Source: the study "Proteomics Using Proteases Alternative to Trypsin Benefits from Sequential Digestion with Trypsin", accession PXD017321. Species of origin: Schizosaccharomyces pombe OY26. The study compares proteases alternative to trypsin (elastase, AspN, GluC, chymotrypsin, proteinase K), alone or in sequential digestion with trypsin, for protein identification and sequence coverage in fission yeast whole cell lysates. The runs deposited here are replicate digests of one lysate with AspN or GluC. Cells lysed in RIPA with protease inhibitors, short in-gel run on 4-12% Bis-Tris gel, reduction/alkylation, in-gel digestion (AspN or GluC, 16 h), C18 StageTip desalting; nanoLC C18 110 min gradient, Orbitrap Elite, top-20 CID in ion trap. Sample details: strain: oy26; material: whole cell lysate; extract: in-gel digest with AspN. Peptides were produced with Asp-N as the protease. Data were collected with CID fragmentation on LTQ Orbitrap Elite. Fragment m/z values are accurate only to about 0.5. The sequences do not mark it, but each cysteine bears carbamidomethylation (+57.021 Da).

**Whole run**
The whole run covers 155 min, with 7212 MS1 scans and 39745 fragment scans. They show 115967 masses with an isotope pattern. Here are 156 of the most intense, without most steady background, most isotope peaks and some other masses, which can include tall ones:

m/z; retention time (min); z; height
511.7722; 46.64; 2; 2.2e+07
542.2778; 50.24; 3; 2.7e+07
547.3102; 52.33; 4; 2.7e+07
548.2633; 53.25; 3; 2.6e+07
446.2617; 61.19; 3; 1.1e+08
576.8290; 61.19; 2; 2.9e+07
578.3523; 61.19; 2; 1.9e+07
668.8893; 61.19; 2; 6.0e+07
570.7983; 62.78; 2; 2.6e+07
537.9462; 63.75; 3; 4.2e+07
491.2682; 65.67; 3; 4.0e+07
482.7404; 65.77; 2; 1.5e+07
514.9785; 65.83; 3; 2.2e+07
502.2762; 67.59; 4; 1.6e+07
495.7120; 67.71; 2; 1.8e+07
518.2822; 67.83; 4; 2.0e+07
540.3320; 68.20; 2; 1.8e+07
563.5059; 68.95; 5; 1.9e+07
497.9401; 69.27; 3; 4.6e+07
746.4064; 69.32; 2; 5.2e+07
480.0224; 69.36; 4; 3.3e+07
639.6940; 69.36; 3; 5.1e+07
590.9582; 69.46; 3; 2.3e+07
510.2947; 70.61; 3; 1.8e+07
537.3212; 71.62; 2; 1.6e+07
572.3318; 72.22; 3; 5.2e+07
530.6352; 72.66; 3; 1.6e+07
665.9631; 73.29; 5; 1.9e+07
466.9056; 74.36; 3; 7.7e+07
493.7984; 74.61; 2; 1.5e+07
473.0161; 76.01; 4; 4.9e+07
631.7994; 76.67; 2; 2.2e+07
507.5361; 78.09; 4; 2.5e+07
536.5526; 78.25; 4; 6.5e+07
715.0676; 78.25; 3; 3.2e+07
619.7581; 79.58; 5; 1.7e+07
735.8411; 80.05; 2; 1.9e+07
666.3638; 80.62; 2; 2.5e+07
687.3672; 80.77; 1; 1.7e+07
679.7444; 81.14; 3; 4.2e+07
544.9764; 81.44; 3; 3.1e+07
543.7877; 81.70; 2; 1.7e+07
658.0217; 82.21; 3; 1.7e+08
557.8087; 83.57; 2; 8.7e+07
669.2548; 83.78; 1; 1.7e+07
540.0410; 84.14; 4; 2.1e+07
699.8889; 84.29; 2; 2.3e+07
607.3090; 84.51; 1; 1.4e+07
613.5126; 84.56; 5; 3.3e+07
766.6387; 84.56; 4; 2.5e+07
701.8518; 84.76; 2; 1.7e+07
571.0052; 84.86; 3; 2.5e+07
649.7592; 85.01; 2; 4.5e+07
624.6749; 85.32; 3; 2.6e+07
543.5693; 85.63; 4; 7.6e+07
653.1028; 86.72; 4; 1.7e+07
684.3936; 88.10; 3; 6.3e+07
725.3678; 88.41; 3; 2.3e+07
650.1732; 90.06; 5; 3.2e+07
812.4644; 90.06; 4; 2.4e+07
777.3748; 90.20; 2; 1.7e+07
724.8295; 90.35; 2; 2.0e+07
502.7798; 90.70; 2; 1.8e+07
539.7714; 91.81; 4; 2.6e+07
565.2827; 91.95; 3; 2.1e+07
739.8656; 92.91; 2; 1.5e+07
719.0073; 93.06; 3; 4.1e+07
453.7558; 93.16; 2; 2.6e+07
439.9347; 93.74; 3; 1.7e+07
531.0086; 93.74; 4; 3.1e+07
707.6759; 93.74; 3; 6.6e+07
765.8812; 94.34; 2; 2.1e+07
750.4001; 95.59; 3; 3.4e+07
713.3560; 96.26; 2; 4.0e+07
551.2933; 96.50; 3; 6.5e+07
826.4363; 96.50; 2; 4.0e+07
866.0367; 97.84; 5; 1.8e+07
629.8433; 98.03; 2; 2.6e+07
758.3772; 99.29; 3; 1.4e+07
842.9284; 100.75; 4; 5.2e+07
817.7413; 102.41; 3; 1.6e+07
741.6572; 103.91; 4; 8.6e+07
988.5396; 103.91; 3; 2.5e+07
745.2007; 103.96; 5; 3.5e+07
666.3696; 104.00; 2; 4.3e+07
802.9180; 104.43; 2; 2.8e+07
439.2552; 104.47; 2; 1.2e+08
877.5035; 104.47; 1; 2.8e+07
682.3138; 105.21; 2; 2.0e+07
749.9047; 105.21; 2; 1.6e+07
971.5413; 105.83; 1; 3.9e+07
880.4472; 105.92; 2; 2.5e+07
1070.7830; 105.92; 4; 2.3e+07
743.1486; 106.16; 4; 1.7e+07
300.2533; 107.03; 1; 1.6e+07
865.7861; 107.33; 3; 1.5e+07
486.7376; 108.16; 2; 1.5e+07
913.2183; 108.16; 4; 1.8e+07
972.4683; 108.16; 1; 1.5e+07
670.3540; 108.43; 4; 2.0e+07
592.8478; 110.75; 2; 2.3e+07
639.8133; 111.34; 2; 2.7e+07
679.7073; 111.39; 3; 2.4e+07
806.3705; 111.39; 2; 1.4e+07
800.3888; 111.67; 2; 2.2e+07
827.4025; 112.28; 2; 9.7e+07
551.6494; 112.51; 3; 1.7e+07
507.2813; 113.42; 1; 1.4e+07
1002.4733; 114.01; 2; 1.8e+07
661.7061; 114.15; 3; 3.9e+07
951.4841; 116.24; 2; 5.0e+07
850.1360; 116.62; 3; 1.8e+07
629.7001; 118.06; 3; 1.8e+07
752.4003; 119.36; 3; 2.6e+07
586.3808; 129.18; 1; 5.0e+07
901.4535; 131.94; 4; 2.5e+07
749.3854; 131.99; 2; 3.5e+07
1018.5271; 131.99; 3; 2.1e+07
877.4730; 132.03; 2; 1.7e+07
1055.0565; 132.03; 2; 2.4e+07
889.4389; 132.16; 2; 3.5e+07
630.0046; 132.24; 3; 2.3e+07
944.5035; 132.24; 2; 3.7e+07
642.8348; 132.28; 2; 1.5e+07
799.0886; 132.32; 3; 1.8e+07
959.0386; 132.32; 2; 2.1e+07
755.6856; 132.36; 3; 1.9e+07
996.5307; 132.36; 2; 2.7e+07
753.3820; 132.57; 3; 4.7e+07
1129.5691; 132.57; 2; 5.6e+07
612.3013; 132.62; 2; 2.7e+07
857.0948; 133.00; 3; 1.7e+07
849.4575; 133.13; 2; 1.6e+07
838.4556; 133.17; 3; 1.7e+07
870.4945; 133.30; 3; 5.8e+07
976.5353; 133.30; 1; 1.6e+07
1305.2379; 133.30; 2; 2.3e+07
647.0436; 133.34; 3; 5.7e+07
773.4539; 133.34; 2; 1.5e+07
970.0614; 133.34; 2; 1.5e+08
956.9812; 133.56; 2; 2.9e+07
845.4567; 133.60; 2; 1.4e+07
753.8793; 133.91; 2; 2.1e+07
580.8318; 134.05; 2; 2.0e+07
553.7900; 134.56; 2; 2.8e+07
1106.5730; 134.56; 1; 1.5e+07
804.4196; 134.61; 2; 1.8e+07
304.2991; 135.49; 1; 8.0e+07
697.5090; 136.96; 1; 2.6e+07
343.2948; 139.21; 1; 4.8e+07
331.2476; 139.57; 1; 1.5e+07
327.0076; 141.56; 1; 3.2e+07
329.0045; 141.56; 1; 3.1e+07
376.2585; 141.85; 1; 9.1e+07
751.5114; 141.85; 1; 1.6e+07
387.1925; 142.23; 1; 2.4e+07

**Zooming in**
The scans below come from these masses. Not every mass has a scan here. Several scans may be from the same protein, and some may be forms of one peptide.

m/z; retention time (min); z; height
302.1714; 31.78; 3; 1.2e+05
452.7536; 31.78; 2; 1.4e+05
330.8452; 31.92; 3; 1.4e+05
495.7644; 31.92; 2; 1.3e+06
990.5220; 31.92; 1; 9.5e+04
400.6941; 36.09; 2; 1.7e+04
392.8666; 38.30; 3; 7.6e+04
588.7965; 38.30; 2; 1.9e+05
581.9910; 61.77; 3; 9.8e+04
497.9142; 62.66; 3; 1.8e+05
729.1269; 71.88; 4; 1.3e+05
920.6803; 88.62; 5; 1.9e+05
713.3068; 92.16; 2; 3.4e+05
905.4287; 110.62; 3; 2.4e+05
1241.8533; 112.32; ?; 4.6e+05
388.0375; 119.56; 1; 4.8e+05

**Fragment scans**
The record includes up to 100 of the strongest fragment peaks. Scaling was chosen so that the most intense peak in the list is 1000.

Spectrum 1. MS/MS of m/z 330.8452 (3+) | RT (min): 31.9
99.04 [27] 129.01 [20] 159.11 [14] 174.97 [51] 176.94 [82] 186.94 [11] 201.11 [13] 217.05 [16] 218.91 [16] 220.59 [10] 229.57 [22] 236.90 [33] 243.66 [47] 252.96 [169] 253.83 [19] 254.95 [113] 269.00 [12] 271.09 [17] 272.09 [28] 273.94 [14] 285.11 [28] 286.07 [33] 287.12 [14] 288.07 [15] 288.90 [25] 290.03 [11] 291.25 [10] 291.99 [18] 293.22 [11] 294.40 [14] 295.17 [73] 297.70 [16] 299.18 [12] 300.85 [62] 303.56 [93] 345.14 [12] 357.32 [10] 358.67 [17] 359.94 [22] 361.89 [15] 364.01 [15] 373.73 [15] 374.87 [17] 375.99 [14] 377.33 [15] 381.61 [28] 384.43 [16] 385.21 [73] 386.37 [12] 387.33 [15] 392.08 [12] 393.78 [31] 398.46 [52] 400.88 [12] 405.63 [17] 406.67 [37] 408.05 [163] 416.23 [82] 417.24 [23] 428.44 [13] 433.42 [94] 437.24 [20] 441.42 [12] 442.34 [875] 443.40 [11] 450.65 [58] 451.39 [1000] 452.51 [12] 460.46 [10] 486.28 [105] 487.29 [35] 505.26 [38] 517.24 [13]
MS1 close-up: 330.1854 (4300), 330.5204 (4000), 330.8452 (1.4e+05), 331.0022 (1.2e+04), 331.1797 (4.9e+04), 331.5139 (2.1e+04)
Peak annotations:
  176.94 y2
  505.26 y5
  252.96 y5++
  303.56 y6++
  272.09 b2
  385.21 b3
  486.28 b4
  243.66 b4++
  408.05 b7++
  451.39 b8++
  442.34 b8-H2O++
  386.37 b3 13C
Proposed sequence: DRITKEASA
Certainty: 99%
Source protein: Homocitrate synthase, mitochondrial (lys4, Q9Y823)

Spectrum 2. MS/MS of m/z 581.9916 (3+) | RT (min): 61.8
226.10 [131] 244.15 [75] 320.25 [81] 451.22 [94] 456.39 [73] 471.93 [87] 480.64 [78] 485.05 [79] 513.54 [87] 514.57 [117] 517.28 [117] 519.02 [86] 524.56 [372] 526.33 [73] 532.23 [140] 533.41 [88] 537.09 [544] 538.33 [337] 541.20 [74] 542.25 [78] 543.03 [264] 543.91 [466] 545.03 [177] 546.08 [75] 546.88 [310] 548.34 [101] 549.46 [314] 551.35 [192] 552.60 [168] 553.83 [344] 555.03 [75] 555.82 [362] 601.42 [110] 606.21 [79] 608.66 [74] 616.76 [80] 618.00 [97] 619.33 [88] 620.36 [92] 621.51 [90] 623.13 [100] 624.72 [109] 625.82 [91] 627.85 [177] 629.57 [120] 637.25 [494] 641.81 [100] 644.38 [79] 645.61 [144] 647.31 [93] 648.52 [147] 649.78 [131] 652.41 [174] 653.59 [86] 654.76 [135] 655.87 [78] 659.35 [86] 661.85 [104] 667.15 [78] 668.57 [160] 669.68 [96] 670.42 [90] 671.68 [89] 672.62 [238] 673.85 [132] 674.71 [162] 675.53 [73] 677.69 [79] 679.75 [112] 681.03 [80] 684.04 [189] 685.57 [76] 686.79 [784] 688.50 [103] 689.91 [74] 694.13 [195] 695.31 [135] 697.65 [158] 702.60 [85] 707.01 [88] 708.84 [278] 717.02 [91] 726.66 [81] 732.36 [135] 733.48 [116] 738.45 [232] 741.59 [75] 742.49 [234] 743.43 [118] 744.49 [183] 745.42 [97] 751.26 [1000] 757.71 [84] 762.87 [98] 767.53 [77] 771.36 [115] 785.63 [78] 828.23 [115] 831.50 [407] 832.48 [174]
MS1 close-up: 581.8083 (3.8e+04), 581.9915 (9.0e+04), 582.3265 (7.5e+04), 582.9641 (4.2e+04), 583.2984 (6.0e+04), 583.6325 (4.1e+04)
Peak annotations:
  831.50 y8
  537.09 y10++
  601.42 y11++
  637.25 y12++
  686.79 y13++
  751.26 y14++
  543.91 y15+++
  244.15 b2
  828.23 b15++
  526.33 b5-NH3
  832.48 y8 13C
Proposed sequence: DKEVAELKGSIRQSLA
Certainty: 99%
Source protein: GrpE protein homolog, mitochondrial (mge1, O43047)

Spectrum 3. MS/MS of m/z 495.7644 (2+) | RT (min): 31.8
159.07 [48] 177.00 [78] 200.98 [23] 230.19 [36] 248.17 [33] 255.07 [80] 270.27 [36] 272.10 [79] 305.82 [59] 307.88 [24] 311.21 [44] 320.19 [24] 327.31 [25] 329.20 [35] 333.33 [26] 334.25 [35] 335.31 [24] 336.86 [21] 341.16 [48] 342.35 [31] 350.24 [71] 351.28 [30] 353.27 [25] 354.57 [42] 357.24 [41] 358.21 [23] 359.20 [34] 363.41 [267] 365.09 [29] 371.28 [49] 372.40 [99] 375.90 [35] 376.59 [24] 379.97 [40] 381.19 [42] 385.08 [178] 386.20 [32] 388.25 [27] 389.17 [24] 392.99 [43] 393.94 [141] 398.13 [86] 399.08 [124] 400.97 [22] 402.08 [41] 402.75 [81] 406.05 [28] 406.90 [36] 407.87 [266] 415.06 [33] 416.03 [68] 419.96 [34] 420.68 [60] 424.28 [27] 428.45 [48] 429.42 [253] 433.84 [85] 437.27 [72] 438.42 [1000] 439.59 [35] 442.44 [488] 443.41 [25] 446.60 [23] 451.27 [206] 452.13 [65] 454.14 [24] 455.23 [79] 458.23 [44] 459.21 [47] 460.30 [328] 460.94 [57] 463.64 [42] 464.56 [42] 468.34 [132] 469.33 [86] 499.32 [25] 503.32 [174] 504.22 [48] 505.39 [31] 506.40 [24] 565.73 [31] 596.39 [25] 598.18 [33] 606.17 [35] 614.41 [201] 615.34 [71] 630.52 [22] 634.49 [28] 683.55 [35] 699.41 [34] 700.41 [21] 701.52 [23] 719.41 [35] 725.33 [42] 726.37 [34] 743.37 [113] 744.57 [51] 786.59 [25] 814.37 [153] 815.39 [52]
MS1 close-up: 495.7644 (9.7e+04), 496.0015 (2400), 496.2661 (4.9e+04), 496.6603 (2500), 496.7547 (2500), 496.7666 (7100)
Same neutral mass as scan 1, in a different charge state and at about the same time. Shared peaks include scan 1's b2, b3, b7++, b8++ and y2.
Peak annotations:
  177.00 y2
  248.17 y3
  719.41 y7
  438.42 y8++
  272.10 b2
  385.08 b3
  614.41 b5
  743.37 b6
  372.40 b6++
  814.37 b7
  407.87 b7++
  451.27 b8++
  159.07 y2-H2O
  429.42 y8-H2O++
  255.07 b2-NH3
  725.33 b6-H2O
  357.24 a3
  386.20 b3 13C
  615.34 b5 13C
  815.39 b7 13C
Proposed sequence: DRITKEASA
Certainty: 99%
Source protein: Homocitrate synthase, mitochondrial (lys4, Q9Y823)

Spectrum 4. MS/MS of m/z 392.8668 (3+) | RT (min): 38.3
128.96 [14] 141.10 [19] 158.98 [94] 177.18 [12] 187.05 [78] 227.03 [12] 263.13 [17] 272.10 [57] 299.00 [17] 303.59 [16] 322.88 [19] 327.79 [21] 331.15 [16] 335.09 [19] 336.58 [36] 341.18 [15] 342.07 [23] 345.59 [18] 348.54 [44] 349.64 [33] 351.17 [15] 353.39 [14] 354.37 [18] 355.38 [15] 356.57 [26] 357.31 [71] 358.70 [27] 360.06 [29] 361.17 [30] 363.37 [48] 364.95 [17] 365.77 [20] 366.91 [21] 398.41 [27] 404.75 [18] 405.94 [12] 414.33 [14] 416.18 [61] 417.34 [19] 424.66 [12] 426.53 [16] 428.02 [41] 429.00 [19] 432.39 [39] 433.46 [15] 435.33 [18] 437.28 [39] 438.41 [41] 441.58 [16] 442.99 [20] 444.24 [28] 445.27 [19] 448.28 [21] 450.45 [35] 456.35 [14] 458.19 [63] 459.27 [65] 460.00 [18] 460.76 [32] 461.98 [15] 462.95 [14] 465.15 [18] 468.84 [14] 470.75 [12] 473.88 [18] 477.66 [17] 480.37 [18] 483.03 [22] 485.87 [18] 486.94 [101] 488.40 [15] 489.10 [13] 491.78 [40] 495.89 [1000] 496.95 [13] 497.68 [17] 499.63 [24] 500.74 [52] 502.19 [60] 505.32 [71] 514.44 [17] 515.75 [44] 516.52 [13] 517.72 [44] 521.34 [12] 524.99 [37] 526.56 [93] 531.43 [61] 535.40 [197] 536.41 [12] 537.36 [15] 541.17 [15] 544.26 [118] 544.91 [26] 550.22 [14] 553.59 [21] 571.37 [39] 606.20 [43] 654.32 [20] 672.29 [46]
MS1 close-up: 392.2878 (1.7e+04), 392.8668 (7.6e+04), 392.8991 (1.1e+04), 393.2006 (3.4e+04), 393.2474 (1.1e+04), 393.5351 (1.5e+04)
Relative to scan 3, this peptide measures about 186.06 Da heavier. Moved by the same mass, divided by the ion's charge: that scan's b2 to 458.19 (b4 here), b7++ to 500.74 (b9++ here), b8++ to 544.26 (b10++ here).
Peak annotations:
  505.32 y5
  606.20 y6
  495.89 y9++
  187.05 b2
  458.19 b4
  672.29 b6
  500.74 b9++
  544.26 b10++
  486.94 y9-H2O++
  535.40 b10-H2O++
  158.98 a2 or y2-H2O
Proposed sequence: DADRITKEASA
Certainty: 99%
Source protein: Homocitrate synthase, mitochondrial (lys4, Q9Y823)

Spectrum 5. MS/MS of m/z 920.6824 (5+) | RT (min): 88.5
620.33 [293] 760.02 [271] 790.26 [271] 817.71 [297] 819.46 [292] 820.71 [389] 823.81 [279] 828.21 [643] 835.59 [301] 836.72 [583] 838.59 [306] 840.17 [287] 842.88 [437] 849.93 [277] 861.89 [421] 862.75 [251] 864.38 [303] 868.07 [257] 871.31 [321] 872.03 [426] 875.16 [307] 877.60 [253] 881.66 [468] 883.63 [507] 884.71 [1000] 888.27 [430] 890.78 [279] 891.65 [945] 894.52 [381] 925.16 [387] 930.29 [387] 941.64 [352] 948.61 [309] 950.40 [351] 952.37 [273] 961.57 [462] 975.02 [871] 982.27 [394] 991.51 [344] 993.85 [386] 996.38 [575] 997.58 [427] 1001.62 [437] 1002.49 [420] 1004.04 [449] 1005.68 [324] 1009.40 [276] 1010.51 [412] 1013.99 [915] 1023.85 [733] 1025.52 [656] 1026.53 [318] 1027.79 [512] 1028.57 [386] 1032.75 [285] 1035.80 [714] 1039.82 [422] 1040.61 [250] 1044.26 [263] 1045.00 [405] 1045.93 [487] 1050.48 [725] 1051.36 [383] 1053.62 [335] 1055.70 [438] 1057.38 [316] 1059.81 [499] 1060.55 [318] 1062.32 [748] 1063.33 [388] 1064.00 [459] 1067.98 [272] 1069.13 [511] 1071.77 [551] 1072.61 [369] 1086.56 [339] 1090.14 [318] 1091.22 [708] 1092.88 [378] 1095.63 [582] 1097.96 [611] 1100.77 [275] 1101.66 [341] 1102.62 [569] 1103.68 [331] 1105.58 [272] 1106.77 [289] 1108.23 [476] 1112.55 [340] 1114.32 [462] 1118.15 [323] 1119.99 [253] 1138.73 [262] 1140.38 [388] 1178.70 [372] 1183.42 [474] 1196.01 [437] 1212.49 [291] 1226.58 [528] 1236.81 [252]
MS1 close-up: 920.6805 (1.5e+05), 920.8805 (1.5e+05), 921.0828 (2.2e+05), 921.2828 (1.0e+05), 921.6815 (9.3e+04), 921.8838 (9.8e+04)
Peak annotations: none
Proposed sequence: no reliable match

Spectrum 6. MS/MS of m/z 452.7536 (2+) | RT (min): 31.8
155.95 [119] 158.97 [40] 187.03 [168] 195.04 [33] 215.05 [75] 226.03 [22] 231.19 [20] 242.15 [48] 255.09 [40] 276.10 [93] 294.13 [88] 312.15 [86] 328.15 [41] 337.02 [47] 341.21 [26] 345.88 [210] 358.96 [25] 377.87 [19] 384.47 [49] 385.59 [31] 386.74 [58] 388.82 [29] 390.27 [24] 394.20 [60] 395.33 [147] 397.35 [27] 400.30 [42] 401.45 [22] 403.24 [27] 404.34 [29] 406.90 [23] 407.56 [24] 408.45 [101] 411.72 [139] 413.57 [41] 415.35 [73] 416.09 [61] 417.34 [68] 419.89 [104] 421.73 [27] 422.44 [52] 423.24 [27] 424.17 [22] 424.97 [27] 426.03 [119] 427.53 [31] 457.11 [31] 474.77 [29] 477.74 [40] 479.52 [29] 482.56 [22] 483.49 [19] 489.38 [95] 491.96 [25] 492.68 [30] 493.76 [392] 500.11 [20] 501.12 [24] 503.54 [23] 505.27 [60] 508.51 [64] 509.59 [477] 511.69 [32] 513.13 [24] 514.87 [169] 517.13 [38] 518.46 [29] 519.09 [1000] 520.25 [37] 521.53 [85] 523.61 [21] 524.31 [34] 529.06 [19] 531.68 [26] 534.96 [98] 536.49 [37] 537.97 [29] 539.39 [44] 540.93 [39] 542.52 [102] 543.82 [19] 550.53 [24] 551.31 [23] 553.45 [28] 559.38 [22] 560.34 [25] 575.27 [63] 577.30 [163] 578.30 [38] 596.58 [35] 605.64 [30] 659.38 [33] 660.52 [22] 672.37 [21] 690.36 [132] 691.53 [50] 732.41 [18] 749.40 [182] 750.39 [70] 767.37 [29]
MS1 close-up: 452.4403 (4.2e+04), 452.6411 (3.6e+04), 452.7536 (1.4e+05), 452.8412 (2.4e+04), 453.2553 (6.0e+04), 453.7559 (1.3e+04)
Peak annotations:
  155.95 y1
  255.09 y2
  312.15 y3
  577.30 y5
  690.36 y6
  345.88 y6++
  395.33 y7++
  215.05 b2
  328.15 b3
  749.40 b7
  294.13 y3-H2O
  575.27 b5-H2O
  732.41 b7-NH3
  187.03 a2
  578.30 y5 13C
  691.53 y6 13C
  750.39 b7 13C
Proposed sequence: DVLKHGVH
Certainty: 99%
Source protein: Serine palmitoyltransferase 2 (lcb2, Q09925)

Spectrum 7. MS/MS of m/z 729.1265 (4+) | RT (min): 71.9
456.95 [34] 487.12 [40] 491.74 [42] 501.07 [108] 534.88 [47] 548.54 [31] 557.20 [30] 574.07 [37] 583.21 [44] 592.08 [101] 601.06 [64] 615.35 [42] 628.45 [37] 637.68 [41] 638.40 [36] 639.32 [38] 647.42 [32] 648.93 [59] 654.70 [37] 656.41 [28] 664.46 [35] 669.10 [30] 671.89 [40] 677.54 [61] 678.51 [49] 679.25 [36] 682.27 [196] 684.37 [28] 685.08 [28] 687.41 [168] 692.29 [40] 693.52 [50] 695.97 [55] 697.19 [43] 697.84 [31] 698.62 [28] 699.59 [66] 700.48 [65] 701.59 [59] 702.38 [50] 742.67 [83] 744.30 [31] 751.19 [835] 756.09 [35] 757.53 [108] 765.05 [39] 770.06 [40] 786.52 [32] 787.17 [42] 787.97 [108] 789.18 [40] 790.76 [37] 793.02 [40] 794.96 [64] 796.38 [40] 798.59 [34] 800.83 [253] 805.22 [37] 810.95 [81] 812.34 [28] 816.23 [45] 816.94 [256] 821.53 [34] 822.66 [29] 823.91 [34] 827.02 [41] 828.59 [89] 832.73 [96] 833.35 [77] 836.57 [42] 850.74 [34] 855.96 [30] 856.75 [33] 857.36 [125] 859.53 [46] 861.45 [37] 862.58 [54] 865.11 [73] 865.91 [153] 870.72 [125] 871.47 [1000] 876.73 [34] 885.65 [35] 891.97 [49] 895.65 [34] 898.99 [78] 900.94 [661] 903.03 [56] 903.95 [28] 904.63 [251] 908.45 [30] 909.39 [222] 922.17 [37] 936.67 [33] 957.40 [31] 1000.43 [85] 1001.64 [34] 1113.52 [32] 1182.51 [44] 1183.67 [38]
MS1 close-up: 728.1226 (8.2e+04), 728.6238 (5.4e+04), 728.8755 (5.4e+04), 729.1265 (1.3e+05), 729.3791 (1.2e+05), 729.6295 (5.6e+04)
Peak annotations:
  861.45 y7
  751.19 y12++
  800.83 y13++
  857.36 y14++
  900.94 y15++
  871.47 y22+++
  1000.43 b9
  1113.52 b10
  810.95 b15-H2O++
  501.07 y12+++ or b9++
Proposed sequence: DSVDNLERALSIVPEEKRNNRESNK at M+1
Certainty: 75%
Lower-ranked matches: DSVDNLERALSIVPEEKRNN(deam)RESNK (prob. 10%); DSVDNLERALSIVPEEKRNNRESN(deam)K (prob. 5%); DSVDNLERALSIVPEEKRN(deam)NRESNK (prob. 5%)
Deamidation and a 13C precursor both add about 1 Da.
Source protein: GrpE protein homolog, mitochondrial (mge1, O43047)

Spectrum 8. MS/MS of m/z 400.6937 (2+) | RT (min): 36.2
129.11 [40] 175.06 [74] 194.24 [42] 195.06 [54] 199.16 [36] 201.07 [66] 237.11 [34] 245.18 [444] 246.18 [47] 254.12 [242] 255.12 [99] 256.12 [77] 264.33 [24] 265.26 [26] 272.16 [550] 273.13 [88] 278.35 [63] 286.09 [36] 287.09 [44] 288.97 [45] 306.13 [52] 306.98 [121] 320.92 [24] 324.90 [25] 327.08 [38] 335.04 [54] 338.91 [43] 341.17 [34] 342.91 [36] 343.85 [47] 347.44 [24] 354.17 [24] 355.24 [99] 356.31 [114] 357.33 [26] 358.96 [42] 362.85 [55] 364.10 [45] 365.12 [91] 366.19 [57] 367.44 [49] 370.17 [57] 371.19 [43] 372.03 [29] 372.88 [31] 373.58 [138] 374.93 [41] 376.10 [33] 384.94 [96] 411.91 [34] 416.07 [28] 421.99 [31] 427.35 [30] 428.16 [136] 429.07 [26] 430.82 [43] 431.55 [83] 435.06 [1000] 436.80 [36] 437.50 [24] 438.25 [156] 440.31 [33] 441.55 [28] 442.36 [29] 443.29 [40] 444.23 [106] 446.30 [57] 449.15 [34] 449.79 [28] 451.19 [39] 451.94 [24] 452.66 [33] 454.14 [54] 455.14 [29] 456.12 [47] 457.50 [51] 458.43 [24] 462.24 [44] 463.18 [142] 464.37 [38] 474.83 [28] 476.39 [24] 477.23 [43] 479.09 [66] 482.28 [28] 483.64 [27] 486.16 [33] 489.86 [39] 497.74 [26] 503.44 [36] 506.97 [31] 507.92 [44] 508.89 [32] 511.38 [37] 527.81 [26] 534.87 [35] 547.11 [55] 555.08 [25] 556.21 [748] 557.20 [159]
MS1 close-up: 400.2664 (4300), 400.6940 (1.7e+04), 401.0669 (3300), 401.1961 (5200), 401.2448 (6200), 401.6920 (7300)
Peak annotations: none
Proposed sequence: no peptide assigned

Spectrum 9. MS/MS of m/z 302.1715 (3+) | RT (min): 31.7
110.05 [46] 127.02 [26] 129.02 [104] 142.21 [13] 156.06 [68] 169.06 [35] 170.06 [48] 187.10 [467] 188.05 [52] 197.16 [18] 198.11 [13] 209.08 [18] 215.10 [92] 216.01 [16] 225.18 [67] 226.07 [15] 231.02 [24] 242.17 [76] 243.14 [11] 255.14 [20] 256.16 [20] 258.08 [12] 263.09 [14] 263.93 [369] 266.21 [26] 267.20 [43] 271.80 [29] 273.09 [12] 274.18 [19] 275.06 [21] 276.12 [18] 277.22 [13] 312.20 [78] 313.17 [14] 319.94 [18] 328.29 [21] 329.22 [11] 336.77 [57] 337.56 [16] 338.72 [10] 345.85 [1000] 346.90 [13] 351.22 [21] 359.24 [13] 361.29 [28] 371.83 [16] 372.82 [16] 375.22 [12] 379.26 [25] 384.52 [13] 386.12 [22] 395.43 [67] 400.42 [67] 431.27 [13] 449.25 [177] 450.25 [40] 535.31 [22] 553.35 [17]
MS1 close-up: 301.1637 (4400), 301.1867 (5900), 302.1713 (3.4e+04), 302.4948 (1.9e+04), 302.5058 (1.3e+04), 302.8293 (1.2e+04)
Same neutral mass as scan 6, in a different charge state and at about the same time. Shared peaks include that scan's b2, b3, y1, y3, y6++ and y7++.
Peak annotations:
  156.06 y1
  312.20 y3
  449.25 y4
  345.85 y6++
  395.43 y7++
  263.93 y7+++
  215.10 b2
  328.29 b3
  187.10 a2
  110.05 imm H
  450.25 y4 13C
Proposed sequence: DVLKHGVH
Certainty: 99%
Source protein: Serine palmitoyltransferase 2 (lcb2, Q09925)

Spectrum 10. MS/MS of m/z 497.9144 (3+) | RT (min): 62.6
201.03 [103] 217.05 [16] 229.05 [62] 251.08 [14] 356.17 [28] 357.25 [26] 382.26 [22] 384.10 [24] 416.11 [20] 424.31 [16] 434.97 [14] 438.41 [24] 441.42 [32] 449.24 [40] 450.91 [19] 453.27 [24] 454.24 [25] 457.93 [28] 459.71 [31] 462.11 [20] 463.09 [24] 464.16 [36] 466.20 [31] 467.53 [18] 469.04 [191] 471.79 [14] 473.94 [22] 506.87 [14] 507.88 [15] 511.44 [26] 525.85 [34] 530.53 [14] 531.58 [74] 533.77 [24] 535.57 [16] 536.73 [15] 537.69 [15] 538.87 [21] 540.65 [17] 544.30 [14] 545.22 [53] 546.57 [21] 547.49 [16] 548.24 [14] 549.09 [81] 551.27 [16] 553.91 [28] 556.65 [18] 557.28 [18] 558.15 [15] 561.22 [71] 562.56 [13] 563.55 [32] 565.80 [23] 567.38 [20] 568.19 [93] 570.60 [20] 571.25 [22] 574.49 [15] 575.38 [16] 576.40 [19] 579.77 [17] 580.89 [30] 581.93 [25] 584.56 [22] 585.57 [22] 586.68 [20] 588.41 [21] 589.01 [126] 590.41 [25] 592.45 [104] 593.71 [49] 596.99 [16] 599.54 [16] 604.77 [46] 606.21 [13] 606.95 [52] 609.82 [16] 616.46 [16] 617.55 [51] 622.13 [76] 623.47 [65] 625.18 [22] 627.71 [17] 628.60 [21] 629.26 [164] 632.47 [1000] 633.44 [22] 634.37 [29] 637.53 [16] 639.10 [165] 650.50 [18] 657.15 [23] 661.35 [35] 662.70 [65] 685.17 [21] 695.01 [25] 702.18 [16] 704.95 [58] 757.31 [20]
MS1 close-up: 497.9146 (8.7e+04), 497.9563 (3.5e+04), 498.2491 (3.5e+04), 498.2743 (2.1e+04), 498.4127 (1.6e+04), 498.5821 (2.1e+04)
Peak annotations:
  589.01 y11++
  632.47 y12++
  229.05 b2
  201.03 a2
Proposed sequence: DLSDADRITKEASA
Certainty: 85%
Source protein: Homocitrate synthase, mitochondrial (lys4, Q9Y823)

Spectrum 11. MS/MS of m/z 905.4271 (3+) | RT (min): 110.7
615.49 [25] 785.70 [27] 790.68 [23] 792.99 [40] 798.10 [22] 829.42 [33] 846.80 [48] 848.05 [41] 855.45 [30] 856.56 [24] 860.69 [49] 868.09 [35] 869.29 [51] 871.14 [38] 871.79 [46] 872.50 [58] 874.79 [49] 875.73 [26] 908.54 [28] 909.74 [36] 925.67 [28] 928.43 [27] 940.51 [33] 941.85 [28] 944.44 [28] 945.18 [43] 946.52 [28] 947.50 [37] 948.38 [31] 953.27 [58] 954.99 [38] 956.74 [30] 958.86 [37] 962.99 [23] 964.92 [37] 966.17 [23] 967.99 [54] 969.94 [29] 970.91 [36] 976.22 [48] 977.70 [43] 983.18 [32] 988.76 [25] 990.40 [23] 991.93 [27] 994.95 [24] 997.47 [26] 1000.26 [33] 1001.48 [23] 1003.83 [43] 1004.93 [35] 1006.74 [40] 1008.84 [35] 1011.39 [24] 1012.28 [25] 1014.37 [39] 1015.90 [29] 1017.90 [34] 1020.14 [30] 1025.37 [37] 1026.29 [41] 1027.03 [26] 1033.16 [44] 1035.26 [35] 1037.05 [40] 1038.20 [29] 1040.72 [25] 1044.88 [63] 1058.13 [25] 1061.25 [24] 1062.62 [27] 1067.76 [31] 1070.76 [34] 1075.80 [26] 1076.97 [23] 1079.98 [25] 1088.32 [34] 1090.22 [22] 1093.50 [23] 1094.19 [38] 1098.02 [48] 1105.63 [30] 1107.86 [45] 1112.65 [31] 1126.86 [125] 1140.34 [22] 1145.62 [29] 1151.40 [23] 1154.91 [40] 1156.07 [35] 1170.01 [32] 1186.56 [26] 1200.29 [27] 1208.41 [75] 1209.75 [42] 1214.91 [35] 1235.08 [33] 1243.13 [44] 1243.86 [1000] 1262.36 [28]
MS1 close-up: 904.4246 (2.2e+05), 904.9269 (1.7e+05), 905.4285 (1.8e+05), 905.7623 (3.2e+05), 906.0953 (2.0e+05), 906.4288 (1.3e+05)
Peak annotations: none
Proposed sequence: unidentified

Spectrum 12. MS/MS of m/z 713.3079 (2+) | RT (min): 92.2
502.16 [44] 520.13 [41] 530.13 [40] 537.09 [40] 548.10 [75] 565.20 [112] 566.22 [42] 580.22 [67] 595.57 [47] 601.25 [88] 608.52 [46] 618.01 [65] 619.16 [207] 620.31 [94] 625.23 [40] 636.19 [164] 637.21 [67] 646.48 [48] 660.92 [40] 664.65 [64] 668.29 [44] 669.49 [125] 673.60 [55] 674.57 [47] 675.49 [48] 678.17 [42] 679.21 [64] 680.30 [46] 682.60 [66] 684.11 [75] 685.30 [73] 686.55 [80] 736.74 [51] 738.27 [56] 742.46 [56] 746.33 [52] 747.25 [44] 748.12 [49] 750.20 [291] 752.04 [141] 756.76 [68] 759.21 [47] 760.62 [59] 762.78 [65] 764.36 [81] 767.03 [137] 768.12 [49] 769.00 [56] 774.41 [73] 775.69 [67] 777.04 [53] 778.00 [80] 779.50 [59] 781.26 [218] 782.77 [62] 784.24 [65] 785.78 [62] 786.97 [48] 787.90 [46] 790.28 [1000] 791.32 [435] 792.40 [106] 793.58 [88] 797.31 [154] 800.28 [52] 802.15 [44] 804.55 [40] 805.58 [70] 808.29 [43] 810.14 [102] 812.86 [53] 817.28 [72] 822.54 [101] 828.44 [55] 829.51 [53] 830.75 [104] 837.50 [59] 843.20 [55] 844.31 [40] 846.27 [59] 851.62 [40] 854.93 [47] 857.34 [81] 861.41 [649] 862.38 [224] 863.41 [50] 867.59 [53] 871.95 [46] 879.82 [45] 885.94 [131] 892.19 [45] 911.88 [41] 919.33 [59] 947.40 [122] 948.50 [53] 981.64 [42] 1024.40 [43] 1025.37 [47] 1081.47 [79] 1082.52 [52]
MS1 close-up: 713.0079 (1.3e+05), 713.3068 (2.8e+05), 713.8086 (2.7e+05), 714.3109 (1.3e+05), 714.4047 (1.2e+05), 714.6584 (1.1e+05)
Peak annotations:
  580.22 y4
  790.28 y6
  861.41 y7
  1081.47 y9
  565.20 b5
  636.19 b6
  846.27 b8
  548.10 b5-NH3
  619.16 b6-NH3
  566.22 b5 13C
  620.31 b6-NH3 13C
  637.21 b6 13C
  791.32 y6 13C
  862.38 y7 13C
  1082.52 y9 13C
Proposed sequence: DNDGYAPLYNHF
Certainty: 90%
Source protein: Serine palmitoyltransferase 2 (lcb2, Q09925)

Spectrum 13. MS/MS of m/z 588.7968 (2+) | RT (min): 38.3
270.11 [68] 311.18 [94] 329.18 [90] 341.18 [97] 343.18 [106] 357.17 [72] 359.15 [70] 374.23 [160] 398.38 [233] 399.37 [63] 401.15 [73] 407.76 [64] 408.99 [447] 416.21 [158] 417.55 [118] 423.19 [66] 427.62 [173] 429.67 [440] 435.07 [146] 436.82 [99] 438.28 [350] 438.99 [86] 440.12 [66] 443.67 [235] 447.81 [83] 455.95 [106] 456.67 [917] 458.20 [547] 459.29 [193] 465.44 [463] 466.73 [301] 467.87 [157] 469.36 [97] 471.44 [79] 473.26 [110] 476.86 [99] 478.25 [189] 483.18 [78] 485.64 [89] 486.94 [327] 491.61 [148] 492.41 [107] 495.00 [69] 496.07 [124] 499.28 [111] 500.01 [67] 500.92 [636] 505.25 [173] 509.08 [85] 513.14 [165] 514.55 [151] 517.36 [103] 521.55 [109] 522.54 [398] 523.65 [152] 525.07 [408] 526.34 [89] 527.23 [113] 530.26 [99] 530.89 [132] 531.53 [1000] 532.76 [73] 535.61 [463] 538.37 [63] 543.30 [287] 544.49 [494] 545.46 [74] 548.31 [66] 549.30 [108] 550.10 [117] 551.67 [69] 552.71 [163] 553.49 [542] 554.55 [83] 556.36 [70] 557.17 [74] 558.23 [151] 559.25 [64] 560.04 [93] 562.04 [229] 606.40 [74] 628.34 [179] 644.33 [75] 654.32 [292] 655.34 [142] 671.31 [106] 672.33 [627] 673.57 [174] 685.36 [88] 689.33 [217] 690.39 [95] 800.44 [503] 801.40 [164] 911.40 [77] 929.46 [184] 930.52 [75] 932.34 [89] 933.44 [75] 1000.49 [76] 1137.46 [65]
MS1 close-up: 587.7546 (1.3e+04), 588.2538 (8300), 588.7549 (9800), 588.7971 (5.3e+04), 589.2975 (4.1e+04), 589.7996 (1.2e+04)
The same neutral mass as scan 4, at another charge and at about the same time. The peaks in common include scan 4's b4, b6, b9++, b10++, y5 and y6.
Peak annotations:
  505.25 y5
  606.40 y6
  438.28 y8++
  531.53 y10++
  458.20 b4
  672.33 b6
  800.44 b7
  929.46 b8
  465.44 b8++
  1000.49 b9
  500.92 b9++
  544.49 b10++
  359.15 y4-H2O
  654.32 b6-H2O
  911.40 b8-H2O
  644.33 a6
  459.29 b4 13C
  801.40 b7 13C
  930.52 b8 13C
Proposed sequence: DADRITKEASA
Certainty: 99%
Source protein: Homocitrate synthase, mitochondrial (lys4, Q9Y823)

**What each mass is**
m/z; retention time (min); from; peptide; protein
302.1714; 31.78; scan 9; DVLKHGVH; lcb2
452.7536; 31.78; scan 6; DVLKHGVH; lcb2
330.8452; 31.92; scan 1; DRITKEASA; lys4
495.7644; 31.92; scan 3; DRITKEASA; lys4
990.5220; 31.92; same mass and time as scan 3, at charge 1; DRITKEASA; lys4
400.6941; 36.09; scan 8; unassigned; -
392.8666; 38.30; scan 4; DADRITKEASA; lys4
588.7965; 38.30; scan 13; DADRITKEASA; lys4
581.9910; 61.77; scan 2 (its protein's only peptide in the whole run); DKEVAELKGSIRQSLA; mge1 (rests on one peptide)
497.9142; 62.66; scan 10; DLSDADRITKEASA; lys4
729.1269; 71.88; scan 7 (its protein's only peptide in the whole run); DSVDNLERALSIVPEEKRNNRESNK at M+1 (uncertain); mge1 (rests on one peptide)
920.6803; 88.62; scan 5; unassigned; -
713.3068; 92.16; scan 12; DNDGYAPLYNHF; lcb2
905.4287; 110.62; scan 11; unassigned; -
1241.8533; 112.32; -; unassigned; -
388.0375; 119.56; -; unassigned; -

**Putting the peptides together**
- Scans 1, 3, 4, 10 and 13: 3 peptides of Homocitrate synthase, mitochondrial (lys4, Q9Y823). These scans cover residues 405-418 of its 418 residues.
- Scans 2 and 7: 2 peptides of GrpE protein homolog, mitochondrial (mge1, O43047). These scans cover residues 71-86 and 116-140 of its 223 residues.
- Scans 6, 9 and 12: 2 peptides of Serine palmitoyltransferase 2 (lcb2, Q09925). These scans cover residues 127-138 and 591-598 of its 603 residues.